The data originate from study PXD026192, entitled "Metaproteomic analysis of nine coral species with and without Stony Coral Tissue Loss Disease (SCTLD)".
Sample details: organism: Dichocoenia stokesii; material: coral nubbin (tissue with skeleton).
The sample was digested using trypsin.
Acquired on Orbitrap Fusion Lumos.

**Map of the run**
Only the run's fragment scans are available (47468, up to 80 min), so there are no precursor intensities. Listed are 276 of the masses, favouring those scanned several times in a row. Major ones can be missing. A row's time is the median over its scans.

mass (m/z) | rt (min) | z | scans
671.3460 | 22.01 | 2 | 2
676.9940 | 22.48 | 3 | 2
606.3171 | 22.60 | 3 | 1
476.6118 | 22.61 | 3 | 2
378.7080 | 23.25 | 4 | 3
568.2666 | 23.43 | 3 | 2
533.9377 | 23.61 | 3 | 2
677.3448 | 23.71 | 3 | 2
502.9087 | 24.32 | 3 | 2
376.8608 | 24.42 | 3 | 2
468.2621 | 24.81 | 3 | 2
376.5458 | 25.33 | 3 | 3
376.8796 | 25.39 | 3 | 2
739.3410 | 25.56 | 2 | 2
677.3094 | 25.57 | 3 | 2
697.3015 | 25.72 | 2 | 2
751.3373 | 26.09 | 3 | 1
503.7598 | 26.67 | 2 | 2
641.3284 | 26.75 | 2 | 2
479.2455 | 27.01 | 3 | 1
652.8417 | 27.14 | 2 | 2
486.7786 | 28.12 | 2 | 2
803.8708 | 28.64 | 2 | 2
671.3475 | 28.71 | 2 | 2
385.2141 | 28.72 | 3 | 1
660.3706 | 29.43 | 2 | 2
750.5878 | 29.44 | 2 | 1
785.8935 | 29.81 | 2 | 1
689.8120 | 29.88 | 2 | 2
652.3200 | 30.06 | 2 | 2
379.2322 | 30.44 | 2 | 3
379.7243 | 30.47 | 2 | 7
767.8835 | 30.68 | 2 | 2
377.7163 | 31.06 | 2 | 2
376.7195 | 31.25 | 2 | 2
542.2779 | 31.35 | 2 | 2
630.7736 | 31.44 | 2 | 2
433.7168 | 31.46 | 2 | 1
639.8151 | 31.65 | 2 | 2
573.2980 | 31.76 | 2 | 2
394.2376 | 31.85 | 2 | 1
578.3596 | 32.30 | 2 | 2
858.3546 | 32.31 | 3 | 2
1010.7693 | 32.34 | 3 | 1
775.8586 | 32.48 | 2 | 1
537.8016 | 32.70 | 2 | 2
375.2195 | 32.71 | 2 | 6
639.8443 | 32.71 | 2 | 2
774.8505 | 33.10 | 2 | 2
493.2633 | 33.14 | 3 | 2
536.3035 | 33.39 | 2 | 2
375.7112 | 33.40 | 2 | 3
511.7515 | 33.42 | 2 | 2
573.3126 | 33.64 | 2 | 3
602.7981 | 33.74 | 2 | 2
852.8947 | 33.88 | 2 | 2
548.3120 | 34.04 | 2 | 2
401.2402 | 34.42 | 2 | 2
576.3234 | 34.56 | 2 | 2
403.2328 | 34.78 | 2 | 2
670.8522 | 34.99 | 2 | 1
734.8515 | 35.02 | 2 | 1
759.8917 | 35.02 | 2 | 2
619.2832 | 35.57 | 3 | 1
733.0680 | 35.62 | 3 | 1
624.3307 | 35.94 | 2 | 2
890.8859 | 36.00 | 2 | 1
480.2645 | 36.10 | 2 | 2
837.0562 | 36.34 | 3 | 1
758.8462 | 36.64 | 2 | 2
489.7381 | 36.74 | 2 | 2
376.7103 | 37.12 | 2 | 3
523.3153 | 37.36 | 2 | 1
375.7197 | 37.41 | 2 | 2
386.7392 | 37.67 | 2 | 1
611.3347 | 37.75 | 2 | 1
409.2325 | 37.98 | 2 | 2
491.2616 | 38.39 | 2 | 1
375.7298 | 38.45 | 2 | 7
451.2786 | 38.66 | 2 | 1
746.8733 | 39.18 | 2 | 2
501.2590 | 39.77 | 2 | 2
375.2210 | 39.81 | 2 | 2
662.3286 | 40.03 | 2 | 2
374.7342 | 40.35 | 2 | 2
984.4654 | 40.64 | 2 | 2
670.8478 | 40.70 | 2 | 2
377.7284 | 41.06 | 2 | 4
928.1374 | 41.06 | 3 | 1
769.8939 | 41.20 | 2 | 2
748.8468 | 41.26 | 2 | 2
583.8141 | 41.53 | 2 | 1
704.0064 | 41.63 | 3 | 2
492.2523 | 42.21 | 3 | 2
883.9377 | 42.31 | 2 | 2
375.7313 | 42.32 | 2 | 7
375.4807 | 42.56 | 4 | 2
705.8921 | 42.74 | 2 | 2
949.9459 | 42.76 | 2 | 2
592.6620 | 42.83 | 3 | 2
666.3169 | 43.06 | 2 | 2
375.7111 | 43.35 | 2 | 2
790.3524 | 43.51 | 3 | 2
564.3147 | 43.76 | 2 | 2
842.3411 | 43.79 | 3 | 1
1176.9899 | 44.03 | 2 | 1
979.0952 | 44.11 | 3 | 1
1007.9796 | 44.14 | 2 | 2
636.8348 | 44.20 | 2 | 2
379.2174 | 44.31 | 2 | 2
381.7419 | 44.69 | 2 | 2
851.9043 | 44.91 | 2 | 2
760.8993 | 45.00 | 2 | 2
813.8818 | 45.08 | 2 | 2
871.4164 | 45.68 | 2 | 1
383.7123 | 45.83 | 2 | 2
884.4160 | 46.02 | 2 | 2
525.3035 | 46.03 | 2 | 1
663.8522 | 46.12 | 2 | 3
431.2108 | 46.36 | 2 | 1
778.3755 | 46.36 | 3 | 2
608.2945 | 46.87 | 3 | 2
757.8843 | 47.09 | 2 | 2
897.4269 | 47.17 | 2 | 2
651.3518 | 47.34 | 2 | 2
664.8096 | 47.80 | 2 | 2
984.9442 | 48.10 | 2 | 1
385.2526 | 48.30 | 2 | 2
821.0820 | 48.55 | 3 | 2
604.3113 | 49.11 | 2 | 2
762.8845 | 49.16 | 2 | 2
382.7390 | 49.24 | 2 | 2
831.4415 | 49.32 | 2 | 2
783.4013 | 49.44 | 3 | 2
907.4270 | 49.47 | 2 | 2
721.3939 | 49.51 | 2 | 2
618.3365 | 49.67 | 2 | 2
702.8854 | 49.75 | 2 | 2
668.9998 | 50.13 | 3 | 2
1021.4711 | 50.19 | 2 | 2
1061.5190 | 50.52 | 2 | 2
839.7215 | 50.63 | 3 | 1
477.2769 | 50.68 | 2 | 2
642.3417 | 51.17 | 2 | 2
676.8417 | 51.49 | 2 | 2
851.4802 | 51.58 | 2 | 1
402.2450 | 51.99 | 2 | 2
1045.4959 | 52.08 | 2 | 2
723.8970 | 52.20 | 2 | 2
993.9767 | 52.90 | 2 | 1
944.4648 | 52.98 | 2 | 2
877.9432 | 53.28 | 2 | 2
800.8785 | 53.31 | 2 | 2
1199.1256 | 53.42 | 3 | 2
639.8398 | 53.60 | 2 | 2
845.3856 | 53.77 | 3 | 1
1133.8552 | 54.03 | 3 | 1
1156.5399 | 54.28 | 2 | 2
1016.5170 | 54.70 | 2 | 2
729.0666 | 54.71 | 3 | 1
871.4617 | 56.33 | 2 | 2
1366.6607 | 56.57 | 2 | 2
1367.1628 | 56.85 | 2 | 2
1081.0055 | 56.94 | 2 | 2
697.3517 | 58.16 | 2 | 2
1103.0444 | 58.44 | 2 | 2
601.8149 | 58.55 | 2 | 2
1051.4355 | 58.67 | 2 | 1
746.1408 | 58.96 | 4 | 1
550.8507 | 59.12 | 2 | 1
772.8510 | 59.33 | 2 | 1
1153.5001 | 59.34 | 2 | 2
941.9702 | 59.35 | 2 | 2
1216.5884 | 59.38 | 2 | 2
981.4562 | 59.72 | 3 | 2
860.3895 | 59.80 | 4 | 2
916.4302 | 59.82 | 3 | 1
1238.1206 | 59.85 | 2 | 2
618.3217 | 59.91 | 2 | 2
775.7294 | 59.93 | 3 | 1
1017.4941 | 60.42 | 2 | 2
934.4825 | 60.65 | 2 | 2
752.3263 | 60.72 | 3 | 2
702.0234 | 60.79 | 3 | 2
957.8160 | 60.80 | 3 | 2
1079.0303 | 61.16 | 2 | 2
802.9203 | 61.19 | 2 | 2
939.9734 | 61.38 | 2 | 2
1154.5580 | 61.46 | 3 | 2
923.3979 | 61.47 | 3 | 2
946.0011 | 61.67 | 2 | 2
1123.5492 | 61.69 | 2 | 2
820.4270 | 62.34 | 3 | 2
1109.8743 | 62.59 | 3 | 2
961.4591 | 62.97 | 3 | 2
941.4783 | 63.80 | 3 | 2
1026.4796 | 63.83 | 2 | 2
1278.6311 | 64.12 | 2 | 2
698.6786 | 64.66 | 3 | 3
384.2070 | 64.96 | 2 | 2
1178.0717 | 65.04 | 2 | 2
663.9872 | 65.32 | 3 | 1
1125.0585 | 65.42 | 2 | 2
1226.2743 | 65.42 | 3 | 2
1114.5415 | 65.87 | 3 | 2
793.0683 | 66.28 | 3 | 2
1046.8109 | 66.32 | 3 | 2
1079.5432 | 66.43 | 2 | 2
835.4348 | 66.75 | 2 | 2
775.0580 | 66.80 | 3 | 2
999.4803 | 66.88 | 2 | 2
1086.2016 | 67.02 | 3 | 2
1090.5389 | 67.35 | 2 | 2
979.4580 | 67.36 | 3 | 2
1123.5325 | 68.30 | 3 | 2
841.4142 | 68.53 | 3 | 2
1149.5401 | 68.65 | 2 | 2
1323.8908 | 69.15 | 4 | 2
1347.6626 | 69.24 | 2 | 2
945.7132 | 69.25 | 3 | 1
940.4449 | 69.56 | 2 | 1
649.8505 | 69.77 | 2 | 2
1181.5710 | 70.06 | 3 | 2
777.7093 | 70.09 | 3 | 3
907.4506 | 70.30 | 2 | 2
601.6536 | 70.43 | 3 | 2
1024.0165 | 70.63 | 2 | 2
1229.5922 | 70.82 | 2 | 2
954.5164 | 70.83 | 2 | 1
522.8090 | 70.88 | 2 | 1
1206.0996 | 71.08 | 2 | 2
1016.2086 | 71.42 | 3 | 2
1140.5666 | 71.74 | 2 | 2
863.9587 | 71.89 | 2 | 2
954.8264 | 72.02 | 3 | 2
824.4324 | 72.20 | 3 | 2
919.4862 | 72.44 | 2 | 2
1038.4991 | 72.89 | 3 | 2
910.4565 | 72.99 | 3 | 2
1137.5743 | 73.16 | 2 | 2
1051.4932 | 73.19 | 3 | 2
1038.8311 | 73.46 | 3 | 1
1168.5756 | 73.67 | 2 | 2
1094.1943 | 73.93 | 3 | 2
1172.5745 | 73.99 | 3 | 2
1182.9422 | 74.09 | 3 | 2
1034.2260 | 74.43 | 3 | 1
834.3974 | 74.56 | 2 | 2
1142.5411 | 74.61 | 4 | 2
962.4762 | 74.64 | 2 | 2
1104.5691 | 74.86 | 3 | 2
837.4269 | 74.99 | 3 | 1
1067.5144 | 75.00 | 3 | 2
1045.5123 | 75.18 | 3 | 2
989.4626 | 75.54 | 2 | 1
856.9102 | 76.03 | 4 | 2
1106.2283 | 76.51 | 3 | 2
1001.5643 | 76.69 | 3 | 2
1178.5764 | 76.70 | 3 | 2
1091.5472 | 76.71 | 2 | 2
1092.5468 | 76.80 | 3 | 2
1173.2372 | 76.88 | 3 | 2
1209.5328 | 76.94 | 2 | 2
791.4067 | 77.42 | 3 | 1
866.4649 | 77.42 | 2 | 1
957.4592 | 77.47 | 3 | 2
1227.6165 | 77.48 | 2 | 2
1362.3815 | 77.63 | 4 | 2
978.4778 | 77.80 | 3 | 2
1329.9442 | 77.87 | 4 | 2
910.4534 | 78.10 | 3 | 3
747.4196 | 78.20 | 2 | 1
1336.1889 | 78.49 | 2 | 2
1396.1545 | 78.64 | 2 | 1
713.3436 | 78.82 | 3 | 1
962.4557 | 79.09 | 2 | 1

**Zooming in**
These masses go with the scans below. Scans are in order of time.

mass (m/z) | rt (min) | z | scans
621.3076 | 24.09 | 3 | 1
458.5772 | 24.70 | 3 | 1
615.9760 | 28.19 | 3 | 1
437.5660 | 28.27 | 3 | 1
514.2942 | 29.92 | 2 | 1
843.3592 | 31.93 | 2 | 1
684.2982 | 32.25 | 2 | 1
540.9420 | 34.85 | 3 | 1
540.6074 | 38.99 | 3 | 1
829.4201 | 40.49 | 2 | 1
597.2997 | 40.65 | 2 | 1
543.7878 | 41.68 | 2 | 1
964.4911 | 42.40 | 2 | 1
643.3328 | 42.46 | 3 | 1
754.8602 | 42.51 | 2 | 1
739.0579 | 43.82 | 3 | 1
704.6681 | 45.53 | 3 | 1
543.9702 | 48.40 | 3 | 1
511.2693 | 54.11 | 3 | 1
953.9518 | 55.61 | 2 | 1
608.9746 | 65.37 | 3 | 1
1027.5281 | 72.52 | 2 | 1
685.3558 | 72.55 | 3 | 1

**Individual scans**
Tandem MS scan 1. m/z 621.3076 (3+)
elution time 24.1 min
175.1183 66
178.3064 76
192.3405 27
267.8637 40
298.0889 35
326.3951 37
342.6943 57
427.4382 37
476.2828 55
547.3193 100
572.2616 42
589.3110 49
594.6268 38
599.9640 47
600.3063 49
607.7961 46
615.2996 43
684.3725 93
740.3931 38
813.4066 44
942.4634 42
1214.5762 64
Likeliest peptide: KSTAM(ox)LSNAEEHATLSR [strong]
Peak annotations: 175.1183 y1, 342.6943 y6(2+), 476.2828 y4, 547.3193 y5, 607.7961 y11(2+), 615.2996 parent-H2O(3+), 684.3725 y6, 813.4066 y7, 942.4634 y8, 1214.5762 y11

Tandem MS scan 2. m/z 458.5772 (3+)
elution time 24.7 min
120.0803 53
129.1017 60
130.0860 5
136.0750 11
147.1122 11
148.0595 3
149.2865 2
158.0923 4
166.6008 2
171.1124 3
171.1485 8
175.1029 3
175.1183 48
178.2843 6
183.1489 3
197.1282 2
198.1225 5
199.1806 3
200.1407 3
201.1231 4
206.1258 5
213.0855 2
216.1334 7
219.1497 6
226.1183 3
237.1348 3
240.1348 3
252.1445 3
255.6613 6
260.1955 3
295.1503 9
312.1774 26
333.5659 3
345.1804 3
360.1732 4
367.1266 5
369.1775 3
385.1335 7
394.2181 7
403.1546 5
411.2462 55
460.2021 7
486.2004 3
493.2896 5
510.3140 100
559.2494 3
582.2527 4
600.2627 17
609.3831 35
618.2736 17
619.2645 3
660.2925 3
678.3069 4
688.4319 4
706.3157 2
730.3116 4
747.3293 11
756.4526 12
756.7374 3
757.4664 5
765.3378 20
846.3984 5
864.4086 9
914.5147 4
Likeliest peptide: unknown

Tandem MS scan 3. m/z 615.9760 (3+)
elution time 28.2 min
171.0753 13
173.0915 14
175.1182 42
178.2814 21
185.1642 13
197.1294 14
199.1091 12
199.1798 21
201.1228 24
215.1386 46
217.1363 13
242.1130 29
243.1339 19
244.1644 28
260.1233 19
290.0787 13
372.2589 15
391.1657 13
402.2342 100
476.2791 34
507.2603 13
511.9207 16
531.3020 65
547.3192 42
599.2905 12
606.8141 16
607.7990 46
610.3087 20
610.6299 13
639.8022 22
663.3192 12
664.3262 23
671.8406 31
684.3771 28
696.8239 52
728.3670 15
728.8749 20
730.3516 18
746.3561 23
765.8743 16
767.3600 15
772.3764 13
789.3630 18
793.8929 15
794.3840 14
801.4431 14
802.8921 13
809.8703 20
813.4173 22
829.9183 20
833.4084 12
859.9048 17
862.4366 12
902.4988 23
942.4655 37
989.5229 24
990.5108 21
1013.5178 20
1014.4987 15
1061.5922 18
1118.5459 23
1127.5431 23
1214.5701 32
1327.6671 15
Compared with scan 1, the neutral mass is about 15.99 Da lighter. The peaks in common include scan 1's y1, y4, y5, y6, y7, y8, y11 and y11(2+).
Likeliest peptide: KSTAMLSNAEEHATLSR [very strong]
Peak annotations: 175.1182 y1, 199.1091 b2-NH3, 242.1130 internal-STA-H2O, 260.1233 internal-STA, 391.1657 internal-STAM, 476.2791 y4, 507.2603 y9(2+), 547.3192 y5, 607.7990 y11(2+), 610.3087 parent-NH3(3+), 664.3262 y12(2+), 684.3771 y6, 813.4173 y7, 833.4084 b8, 942.4655 y8, 1013.5178 y9, 1127.5431 y10, 1214.5701 y11, 1327.6671 y12

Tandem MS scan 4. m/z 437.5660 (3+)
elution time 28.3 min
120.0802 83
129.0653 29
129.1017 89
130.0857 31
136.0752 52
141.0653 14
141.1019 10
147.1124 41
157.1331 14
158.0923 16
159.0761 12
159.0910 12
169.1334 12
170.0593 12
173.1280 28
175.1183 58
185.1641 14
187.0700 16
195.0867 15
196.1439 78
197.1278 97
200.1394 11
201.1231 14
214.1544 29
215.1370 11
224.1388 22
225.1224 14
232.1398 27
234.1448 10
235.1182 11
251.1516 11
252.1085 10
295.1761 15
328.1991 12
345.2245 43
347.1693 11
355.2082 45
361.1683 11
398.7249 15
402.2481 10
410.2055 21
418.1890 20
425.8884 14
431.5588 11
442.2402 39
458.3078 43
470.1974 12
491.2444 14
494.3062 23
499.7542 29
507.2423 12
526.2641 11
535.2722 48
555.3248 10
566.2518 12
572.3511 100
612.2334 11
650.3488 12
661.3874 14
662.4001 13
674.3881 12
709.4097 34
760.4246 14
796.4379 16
Likeliest peptide: QIADSSHNILGR [very strong]
Peak annotations: 158.0923 y1-NH3, 159.0761 internal-AD-CO, 175.1183 y1, 187.0700 internal-AD, 214.1544 a2, 224.1388 b2-H2O, 225.1224 b2-NH3, 232.1398 y2, 252.1085 internal-HN, 295.1761 b3-H2O, 328.1991 y3-NH3, 345.2245 y3, 355.2082 y6(2+), 361.1683 b7-H2O(2+), 398.7249 y7(2+), 410.2055 b4-H2O, 418.1890 b8-H2O(2+), 431.5588 parent-H2O(3+), 442.2402 y8(2+), 458.3078 y4, 491.2444 y9-NH3(2+), 499.7542 y9(2+), 526.2641 y10-H2O(2+), 535.2722 y10(2+), 555.3248 y5-NH3, 572.3511 y5, 709.4097 y6, 796.4379 y7

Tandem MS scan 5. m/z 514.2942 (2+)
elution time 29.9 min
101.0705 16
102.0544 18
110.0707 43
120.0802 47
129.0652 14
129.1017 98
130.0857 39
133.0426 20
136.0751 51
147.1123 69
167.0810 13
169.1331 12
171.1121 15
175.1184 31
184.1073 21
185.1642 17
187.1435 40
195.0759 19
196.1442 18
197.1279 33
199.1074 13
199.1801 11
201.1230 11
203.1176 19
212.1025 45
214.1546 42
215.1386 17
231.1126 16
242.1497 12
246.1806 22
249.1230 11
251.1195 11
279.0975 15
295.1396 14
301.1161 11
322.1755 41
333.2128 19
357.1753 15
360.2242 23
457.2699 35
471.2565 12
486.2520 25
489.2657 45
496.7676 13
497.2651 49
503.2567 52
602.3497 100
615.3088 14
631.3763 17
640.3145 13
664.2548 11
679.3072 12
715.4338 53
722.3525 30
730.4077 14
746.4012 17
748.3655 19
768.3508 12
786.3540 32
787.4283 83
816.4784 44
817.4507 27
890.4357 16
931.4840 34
Likeliest peptide: NPTIIENVK [very strong]
Peak annotations: 102.0544 imm E, 129.1017 y1-H2O, 130.0857 y1-NH3, 147.1123 y1, 184.1073 a2, 195.0759 b2-NH3, 212.1025 b2, 246.1806 y2, 295.1396 b3-H2O, 357.1753 internal-IEN, 360.2242 y3, 457.2699 y8(2+), 471.2565 y4-H2O, 489.2657 y4, 602.3497 y5, 715.4338 y6, 816.4784 y7

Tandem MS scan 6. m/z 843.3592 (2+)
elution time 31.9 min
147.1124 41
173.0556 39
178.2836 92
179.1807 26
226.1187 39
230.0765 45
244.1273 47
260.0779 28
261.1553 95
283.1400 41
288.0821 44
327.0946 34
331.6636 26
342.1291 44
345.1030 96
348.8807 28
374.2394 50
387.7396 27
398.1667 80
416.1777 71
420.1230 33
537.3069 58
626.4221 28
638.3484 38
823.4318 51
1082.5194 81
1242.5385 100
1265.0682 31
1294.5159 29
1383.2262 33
Likeliest peptide: DGDGVC(cam)GSDGQTYINK [very strong]
Peak annotations: 147.1124 y1, 173.0556 b2, 230.0765 internal-GDG, 244.1273 y2-NH3, 261.1553 y2, 288.0821 b3, 327.0946 b4-H2O, 345.1030 b4, 374.2394 y3, 537.3069 y4, 638.3484 y5, 823.4318 y7, 1082.5194 y10, 1242.5385 y11

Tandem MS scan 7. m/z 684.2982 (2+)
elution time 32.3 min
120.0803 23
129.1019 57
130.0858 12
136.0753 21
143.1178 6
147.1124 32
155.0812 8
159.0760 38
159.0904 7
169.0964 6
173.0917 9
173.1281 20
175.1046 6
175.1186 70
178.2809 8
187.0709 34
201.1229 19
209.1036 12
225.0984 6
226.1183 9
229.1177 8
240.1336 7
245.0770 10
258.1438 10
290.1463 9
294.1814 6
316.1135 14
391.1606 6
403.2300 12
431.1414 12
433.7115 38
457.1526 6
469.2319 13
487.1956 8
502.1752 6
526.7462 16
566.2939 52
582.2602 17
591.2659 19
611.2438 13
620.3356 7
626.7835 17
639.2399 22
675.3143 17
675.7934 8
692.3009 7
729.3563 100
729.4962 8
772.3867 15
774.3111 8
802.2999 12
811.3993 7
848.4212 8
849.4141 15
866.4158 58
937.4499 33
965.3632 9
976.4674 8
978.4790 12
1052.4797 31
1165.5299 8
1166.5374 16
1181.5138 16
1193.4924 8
Likeliest peptide: DAEDAHYYLDR [very strong]
Peak annotations: 136.0753 imm Y, 159.0760 a2, 175.1186 y1, 187.0709 b2, 201.1229 internal-LD-CO, 209.1036 internal-AH, 229.1177 internal-LD, 245.0770 internal-ED, 290.1463 y2, 316.1135 b3, 403.2300 y3, 431.1414 b4, 433.7115 y6(2+), 469.2319 y7(2+), 487.1956 internal-DAHY, 502.1752 b5, 526.7462 y8(2+), 566.2939 y4, 582.2602 y9-H2O(2+), 591.2659 y9(2+), 611.2438 a6, 626.7835 y10(2+), 639.2399 b6, 729.3563 y5, 774.3111 a7, 802.2999 b7, 866.4158 y6, 937.4499 y7, 965.3632 b8, 1052.4797 y8, 1181.5138 y9

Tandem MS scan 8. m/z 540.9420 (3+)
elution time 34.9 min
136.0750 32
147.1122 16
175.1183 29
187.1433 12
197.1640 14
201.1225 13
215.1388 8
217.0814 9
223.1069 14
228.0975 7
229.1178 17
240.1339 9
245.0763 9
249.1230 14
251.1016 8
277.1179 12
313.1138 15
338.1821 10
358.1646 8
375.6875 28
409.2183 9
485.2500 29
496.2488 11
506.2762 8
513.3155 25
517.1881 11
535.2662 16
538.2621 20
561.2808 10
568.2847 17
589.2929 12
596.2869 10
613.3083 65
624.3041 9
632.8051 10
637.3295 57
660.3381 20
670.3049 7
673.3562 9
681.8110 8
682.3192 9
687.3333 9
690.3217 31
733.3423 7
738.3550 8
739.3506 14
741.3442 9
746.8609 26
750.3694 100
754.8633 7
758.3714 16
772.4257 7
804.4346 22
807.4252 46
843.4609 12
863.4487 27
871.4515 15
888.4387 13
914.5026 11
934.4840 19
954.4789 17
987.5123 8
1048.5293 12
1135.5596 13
Likeliest peptide: KLDESNALHQFYR [very strong]
Peak annotations: 136.0750 imm Y, 175.1183 y1, 201.1225 internal-LD-CO, 217.0814 internal-ES, 229.1178 internal-LD, 245.0763 internal-DE, 338.1821 y2, 375.6875 y5(2+), 485.2500 y3, 496.2488 b9-NH3(2+), 535.2662 parent-NH3(3+), 568.2847 y9(2+), 596.2869 y4-NH3, 613.3083 y4, 632.8051 y10(2+), 670.3049 b6-NH3, 681.8110 y11-NH3(2+), 682.3192 y11-NH3(2+) isotope, 687.3333 b6, 690.3217 y11(2+), 733.3423 y5-NH3, 738.3550 y12-NH3(2+), 741.3442 b7-NH3, 746.8609 y12(2+), 750.3694 y5, 758.3714 b7, 843.4609 a8, 863.4487 y6, 871.4515 b8, 934.4840 y7, 1048.5293 y8, 1135.5596 y9

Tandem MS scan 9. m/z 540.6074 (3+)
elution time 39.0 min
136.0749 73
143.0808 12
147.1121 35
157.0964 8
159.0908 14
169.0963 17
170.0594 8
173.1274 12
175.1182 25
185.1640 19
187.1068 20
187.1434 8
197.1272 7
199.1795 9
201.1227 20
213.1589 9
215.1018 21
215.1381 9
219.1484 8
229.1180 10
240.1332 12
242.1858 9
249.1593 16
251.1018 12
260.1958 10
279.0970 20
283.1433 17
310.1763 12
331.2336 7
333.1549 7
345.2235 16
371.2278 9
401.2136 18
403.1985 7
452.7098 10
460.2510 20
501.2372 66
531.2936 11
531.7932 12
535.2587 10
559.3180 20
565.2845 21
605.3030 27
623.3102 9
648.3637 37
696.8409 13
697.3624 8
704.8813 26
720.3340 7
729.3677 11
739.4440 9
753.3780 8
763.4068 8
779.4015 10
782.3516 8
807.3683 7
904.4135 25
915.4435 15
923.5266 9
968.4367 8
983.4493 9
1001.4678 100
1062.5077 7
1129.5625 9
Likeliest peptide: VDYIKPPSDGFPER [very strong]
Peak annotations: 136.0749 imm Y, 175.1182 y1, 187.1068 a2, 215.1018 b2, 242.1858 internal-IK, 251.1018 internal-DY-CO, 279.0970 internal-DY, 310.1763 b5(2+), 401.2136 y3, 452.7098 y8(2+), 501.2372 y9(2+), 565.2845 y10(2+), 605.3030 y5, 720.3340 y6, 807.3683 y7, 904.4135 y8, 983.4493 y9-H2O, 1001.4678 y9, 1129.5625 y10

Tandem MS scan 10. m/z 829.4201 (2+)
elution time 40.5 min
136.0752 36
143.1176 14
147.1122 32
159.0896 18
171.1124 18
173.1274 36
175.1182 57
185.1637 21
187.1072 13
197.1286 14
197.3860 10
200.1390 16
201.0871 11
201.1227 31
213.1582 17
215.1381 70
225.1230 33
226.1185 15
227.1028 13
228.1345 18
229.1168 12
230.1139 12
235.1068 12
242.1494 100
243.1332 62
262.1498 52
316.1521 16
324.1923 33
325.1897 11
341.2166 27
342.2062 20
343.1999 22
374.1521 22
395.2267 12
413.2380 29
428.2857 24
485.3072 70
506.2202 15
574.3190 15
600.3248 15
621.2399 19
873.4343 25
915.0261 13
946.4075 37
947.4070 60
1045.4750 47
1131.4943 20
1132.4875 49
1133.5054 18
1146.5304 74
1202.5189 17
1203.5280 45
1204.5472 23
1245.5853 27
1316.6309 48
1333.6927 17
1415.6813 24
Likeliest peptide: EIVAVTGDGTN(deam)DGPALK [strong]
Peak annotations: 147.1122 y1, 215.1381 a2, 225.1230 b2-H2O, 226.1185 internal-GPA, 243.1332 b2, 324.1923 b3-H2O, 395.2267 b4-H2O, 413.2380 b4, 428.2857 y4, 485.3072 y5, 873.4343 y9, 1045.4750 y11, 1146.5304 y12, 1245.5853 y13, 1316.6309 y14

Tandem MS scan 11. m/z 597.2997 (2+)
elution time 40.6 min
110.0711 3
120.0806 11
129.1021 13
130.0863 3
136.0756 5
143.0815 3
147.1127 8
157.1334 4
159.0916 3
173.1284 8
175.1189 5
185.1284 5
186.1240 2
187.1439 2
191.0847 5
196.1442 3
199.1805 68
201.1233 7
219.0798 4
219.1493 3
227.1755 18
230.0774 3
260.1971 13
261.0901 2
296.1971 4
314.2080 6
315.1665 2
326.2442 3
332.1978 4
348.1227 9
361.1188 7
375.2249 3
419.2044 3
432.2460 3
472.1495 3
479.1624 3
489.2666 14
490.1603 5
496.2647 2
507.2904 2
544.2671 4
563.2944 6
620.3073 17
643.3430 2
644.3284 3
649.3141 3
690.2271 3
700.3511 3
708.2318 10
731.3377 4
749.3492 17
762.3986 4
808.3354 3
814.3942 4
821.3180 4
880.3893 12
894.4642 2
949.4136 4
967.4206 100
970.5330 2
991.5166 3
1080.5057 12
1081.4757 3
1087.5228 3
Likeliest peptide: IISMEMGGDIK [very strong]
Peak annotations: 129.1021 y1-H2O, 130.0863 y1-NH3, 147.1127 y1, 173.1284 internal-IS-CO, 191.0847 internal-SM-CO, 199.1805 a2, 201.1233 internal-IS, 219.0798 internal-SM, 227.1755 b2, 230.0774 internal-GGD, 260.1971 y2, 261.0901 internal-ME, 296.1971 b3-H2O, 314.2080 b3, 348.1227 internal-SME, 361.1188 internal-MGGD, 375.2249 y3, 432.2460 y4, 479.1624 internal-SMEM, 489.2666 y5, 620.3073 y6, 731.3377 y7-H2O, 749.3492 y7, 880.3893 y8, 949.4136 y9-H2O, 967.4206 y9, 1080.5057 y10

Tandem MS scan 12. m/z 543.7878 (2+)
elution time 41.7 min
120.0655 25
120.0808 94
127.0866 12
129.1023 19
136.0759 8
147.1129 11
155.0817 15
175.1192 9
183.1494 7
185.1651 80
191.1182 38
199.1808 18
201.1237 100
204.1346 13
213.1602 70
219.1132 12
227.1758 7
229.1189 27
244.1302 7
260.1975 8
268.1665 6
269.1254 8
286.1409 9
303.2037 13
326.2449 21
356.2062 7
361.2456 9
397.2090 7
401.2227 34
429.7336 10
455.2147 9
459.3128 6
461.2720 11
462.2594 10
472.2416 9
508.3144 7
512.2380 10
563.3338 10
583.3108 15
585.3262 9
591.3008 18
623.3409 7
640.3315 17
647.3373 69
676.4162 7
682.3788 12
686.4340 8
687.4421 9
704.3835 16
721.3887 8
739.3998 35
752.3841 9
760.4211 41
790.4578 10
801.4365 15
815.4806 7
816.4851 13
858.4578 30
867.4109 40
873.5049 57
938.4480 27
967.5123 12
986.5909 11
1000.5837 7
Likeliest peptide: DLGPLEDKVT [very strong]
Peak annotations: 120.0655 y1, 201.1237 a2, 229.1189 b2, 268.1665 internal-LGP, 286.1409 b3, 397.2090 internal-GPLE, 401.2227 y7(2+), 429.7336 y8(2+), 455.2147 internal-PLED, 462.2594 y4, 472.2416 internal-EDKV, 583.3108 internal-PLEDK, 591.3008 y5, 682.3788 internal-PLEDKV, 704.3835 y6, 801.4365 y7, 858.4578 y8, 967.5123 b9

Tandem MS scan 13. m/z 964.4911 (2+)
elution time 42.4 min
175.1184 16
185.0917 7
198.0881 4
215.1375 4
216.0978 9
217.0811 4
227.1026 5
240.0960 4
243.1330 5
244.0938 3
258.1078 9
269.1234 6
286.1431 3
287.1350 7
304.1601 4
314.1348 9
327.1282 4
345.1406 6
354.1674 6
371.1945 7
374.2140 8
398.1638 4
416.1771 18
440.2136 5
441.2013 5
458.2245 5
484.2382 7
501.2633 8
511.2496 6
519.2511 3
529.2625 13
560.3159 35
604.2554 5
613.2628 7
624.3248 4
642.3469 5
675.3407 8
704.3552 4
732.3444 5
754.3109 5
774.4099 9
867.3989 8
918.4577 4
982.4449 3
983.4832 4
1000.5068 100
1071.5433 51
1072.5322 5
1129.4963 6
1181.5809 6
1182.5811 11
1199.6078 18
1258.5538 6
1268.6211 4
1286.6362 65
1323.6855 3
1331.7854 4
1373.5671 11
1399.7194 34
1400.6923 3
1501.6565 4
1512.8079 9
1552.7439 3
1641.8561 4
Likeliest peptide: none found

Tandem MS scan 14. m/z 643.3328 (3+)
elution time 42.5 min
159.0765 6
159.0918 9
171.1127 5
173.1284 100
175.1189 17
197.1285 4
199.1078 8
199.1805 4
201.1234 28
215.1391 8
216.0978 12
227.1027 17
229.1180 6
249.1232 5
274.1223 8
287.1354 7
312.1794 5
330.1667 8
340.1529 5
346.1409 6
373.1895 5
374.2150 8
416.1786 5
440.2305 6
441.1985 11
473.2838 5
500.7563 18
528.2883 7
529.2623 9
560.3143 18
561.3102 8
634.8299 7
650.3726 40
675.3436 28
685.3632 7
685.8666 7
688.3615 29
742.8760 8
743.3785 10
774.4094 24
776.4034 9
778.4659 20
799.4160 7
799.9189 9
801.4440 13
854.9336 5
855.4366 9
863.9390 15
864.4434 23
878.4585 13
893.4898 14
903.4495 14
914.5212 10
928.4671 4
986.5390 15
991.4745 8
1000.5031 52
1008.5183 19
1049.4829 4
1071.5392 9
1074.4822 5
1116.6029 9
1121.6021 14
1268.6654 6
Likeliest peptide: unknown

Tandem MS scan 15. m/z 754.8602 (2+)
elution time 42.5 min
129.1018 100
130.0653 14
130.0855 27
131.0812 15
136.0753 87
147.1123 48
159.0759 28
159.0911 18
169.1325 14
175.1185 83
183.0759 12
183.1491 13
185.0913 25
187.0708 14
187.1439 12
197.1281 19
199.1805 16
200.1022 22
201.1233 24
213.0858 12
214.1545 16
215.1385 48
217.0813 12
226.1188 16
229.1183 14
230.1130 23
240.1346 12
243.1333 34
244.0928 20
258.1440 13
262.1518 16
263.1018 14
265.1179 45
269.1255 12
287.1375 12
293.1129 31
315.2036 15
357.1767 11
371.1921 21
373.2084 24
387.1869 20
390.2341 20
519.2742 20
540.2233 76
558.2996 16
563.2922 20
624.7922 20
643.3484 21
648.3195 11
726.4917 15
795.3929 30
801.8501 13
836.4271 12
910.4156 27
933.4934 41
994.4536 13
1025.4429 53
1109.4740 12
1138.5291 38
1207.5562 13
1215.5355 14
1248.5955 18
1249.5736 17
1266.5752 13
Likeliest peptide: LEQLDDFEEGSVK [very strong]
Peak annotations: 129.1018 y1-H2O, 130.0855 y1-NH3, 147.1123 y1, 215.1385 a2, 243.1333 b2, 315.2036 y3-H2O, 357.1767 internal-QLD, 371.1921 b3, 373.2084 y4-NH3, 390.2341 y4, 519.2742 y5, 624.7922 y11-H2O(2+), 648.3195 y6, 795.3929 y7, 910.4156 y8, 1025.4429 y9, 1138.5291 y10, 1266.5752 y11

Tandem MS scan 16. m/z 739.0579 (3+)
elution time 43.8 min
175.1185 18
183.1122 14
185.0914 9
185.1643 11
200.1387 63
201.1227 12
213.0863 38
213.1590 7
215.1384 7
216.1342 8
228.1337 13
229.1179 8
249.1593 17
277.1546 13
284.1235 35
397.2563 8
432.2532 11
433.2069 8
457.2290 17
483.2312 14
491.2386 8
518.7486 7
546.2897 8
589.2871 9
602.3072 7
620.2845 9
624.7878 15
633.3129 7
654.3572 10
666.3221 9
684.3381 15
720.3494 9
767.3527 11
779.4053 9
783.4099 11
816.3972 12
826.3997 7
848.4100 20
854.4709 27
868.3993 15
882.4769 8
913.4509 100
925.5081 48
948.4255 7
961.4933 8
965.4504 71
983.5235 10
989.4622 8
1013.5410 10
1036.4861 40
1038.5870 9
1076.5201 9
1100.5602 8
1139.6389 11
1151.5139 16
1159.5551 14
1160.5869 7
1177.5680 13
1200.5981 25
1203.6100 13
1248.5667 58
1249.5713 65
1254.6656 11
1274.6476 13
Likeliest peptide: KTTGSASSQLDTIASLEQHLK [very strong]
Peak annotations: 397.2563 y3, 546.2897 b6, 589.2871 b12(2+), 633.3129 b7, 654.3572 y5, 720.3494 b8, 783.4099 y14-NH3(2+), 848.4100 b9, 854.4709 y7, 925.5081 y8, 961.4933 b10, 1038.5870 y9, 1076.5201 b11, 1139.6389 y10, 1159.5551 b12-H2O, 1177.5680 b12, 1254.6656 y11

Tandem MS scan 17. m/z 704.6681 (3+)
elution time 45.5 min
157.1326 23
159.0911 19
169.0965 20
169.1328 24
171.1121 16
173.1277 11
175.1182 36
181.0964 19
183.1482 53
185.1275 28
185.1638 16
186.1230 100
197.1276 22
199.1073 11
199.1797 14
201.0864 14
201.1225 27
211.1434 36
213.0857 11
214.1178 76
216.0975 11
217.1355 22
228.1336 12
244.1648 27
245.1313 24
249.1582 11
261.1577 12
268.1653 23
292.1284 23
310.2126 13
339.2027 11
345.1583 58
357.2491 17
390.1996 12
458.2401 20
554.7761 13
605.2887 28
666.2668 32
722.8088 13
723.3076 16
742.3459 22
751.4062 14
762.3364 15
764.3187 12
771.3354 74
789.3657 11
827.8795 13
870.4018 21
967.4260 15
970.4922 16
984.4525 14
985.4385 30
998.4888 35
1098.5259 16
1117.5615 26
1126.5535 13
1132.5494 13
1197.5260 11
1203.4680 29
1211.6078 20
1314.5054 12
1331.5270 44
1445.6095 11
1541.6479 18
Likeliest peptide: NVMLLPLGACDDGAHSQNEK [very strong]
Peak annotations: 171.1121 internal-LG, 183.1482 internal-LP-CO, 186.1230 a2, 211.1434 internal-LP, 214.1178 b2, 216.0975 internal-SQ, 217.1355 internal-ML-CO, 245.1313 internal-ML, 268.1653 internal-PLG, 339.2027 internal-PLGA, 345.1583 b3, 390.1996 y3, 458.2401 b4, 605.2887 y5, 666.2668 y13(2+), 722.8088 y14(2+), 723.3076 y14(2+) isotope, 742.3459 y6, 762.3364 y15-H2O(2+), 771.3354 y15(2+), 827.8795 y16(2+), 870.4018 y8, 967.4260 y9-H2O, 985.4385 y9, 1203.4680 y11, 1314.5054 y13-NH3, 1331.5270 y13

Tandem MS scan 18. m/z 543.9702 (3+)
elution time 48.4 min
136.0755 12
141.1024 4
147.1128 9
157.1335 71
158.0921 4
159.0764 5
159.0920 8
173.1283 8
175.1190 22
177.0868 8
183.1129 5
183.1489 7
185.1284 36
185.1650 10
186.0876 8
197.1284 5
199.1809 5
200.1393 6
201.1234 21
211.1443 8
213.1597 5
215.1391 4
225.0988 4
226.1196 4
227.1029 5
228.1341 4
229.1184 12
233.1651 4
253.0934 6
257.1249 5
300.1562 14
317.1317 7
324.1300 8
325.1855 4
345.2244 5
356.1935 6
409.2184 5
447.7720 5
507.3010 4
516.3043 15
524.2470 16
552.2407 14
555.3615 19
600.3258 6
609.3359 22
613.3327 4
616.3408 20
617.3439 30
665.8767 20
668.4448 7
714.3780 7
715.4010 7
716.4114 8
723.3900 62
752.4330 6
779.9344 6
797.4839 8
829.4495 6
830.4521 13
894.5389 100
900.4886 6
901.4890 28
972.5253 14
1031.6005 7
Likeliest peptide: ALN(deam)IADHPELPAIVR [very strong]
Peak annotations: 157.1335 a2, 158.0921 y1-NH3, 175.1190 y1, 183.1489 internal-LP-CO, 185.1284 b2, 185.1650 internal-IV-CO, 201.1234 internal-LN(deam)-CO, 211.1443 internal-LP, 213.1597 internal-IV, 225.0988 internal-DH-CO, 227.1029 internal-PE, 229.1184 internal-LN(deam), 253.0934 internal-DH, 300.1562 b3, 324.1300 internal-ADH, 447.7720 y8(2+), 507.3010 y9-H2O(2+), 516.3043 y9(2+), 555.3615 y5, 600.3258 y11-H2O(2+), 609.3359 y11(2+), 665.8767 y12(2+), 668.4448 y6, 723.3900 y13(2+), 779.9344 y14(2+), 797.4839 y7, 894.5389 y8, 1031.6005 y9

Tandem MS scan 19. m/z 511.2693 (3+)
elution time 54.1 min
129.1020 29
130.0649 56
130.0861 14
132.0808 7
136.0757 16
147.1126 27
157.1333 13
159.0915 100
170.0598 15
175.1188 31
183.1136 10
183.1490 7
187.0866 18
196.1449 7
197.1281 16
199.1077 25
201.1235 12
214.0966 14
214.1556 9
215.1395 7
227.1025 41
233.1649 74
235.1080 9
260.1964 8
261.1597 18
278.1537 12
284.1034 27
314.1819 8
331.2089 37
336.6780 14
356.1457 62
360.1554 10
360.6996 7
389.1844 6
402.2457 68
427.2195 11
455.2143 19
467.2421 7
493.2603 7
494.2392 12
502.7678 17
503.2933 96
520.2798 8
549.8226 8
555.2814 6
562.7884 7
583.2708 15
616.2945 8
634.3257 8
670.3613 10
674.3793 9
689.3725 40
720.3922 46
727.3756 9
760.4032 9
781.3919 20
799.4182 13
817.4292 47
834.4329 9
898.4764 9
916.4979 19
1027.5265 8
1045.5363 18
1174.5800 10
Likeliest peptide: FLPEEVGAWTAGVR [very strong]
Peak annotations: 159.0915 imm W, 175.1188 y1, 199.1077 internal-PE-CO, 227.1025 internal-PE, 233.1649 a2, 261.1597 b2, 314.1819 y3-NH3, 331.2089 y3, 336.6780 y6-NH3(2+), 356.1457 internal-PEE, 402.2457 y4, 455.2143 internal-PEEV, 503.2933 y5, 583.2708 internal-PEEVGA, 616.2945 b5, 689.3725 y6, 760.4032 y7, 799.4182 y8-H2O, 817.4292 y8, 916.4979 y9, 1027.5265 y10-H2O, 1045.5363 y10, 1174.5800 y11

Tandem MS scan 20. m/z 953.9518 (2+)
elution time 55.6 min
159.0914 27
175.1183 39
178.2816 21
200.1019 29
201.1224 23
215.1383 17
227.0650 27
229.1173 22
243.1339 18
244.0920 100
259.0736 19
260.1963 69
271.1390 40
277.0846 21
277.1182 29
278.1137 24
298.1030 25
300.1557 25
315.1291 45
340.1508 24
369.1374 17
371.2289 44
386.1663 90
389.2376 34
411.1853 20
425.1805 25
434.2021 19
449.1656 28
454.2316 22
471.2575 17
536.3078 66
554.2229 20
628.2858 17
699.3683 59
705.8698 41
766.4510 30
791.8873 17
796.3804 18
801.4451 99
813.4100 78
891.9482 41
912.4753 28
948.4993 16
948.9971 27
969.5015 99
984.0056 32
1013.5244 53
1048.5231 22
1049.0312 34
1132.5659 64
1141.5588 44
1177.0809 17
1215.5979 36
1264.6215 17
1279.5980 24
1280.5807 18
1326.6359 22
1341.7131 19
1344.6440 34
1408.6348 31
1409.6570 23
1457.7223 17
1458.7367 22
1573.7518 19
Likeliest peptide: no confident match

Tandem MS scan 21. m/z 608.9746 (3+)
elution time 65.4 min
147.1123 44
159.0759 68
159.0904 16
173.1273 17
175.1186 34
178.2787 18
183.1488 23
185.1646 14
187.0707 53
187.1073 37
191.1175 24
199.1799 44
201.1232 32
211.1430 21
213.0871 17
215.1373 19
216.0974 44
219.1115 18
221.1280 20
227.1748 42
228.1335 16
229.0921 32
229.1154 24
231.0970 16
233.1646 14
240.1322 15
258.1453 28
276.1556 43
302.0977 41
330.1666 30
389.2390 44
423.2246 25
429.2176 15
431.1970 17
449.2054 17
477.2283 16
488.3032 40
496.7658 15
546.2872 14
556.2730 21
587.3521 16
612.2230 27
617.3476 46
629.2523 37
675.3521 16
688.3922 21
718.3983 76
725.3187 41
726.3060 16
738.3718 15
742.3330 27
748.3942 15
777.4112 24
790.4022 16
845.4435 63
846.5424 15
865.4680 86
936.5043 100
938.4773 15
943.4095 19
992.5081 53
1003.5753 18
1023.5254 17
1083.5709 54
Likeliest peptide: no confident match

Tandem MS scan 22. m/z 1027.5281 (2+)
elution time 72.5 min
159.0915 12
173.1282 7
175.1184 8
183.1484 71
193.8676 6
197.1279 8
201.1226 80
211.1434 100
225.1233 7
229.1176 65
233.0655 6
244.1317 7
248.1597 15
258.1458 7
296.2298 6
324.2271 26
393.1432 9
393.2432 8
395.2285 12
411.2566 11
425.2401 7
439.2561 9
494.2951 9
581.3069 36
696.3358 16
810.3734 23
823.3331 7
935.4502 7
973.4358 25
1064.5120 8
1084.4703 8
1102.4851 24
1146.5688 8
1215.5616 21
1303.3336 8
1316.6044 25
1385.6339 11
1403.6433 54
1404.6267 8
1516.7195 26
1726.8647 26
Likeliest peptide: DLVPLISTLEYNDWFTK [very strong]
Peak annotations: 159.0915 imm W, 183.1484 internal-PL-CO, 197.1279 internal-VP, 201.1226 a2, 211.1434 internal-PL, 229.1176 b2, 248.1597 y2, 324.2271 internal-PLI, 395.2285 y3, 411.2566 internal-PLIS, 425.2401 b4, 581.3069 y4, 696.3358 y5, 810.3734 y6, 973.4358 y7, 1084.4703 y8-H2O, 1102.4851 y8, 1215.5616 y9, 1316.6044 y10, 1385.6339 y11-H2O, 1403.6433 y11, 1516.7195 y12, 1726.8647 y14

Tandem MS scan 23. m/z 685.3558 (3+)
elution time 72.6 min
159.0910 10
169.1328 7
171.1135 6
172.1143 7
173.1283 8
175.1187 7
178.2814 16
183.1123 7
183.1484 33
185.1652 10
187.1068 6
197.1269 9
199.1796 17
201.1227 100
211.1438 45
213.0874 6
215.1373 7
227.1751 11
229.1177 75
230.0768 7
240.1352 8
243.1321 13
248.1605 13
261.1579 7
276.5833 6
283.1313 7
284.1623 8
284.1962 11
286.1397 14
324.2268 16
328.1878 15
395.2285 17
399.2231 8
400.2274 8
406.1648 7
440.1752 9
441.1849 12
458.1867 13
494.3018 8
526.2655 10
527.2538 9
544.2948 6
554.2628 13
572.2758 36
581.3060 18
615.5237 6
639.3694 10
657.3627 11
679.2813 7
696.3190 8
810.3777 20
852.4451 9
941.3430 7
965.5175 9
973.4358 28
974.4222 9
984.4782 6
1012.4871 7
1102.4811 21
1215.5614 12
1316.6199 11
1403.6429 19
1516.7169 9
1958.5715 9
Same neutral mass as scan 22, in a different charge state and at about the same time. Recurring here: that scan's y4, y6, y7, y8, y9, y10, y11 and y12.
Likeliest peptide: DLVPLISTLEYNDWFTK [very strong]
Peak annotations: 159.0910 imm W, 169.1328 internal-VP-CO, 183.1484 internal-PL-CO, 197.1269 internal-VP, 199.1796 internal-LI-CO, 201.1227 a2, 211.1438 internal-PL, 215.1373 internal-TL, 227.1751 internal-LI, 229.1177 b2, 230.0768 internal-ND, 243.1321 internal-LE, 248.1605 y2, 324.2268 internal-PLI, 328.1878 b3, 395.2285 y3, 581.3060 y4, 810.3777 y6, 973.4358 y7, 1102.4811 y8, 1215.5614 y9, 1316.6199 y10, 1403.6429 y11, 1516.7169 y12

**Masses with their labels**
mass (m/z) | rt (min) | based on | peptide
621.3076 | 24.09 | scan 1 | KSTAM(ox)LSNAEEHATLSR
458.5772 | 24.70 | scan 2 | unknown
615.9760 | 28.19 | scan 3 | KSTAMLSNAEEHATLSR
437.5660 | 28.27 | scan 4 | QIADSSHNILGR
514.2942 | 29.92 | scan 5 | NPTIIENVK
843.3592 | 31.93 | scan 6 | DGDGVC(cam)GSDGQTYINK
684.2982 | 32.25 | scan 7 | DAEDAHYYLDR
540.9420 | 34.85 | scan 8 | KLDESNALHQFYR
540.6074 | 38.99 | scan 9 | VDYIKPPSDGFPER
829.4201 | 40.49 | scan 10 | EIVAVTGDGTN(deam)DGPALK
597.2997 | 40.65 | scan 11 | IISMEMGGDIK
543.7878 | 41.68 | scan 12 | DLGPLEDKVT
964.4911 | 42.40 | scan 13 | unknown
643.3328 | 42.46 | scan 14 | unknown
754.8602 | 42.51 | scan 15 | LEQLDDFEEGSVK
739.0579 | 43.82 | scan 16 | KTTGSASSQLDTIASLEQHLK
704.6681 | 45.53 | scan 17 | NVMLLPLGACDDGAHSQNEK
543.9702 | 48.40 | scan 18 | ALN(deam)IADHPELPAIVR
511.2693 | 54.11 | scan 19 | FLPEEVGAWTAGVR
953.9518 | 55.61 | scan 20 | unknown
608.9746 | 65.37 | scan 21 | unknown
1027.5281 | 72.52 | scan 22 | DLVPLISTLEYNDWFTK
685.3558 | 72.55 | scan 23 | DLVPLISTLEYNDWFTK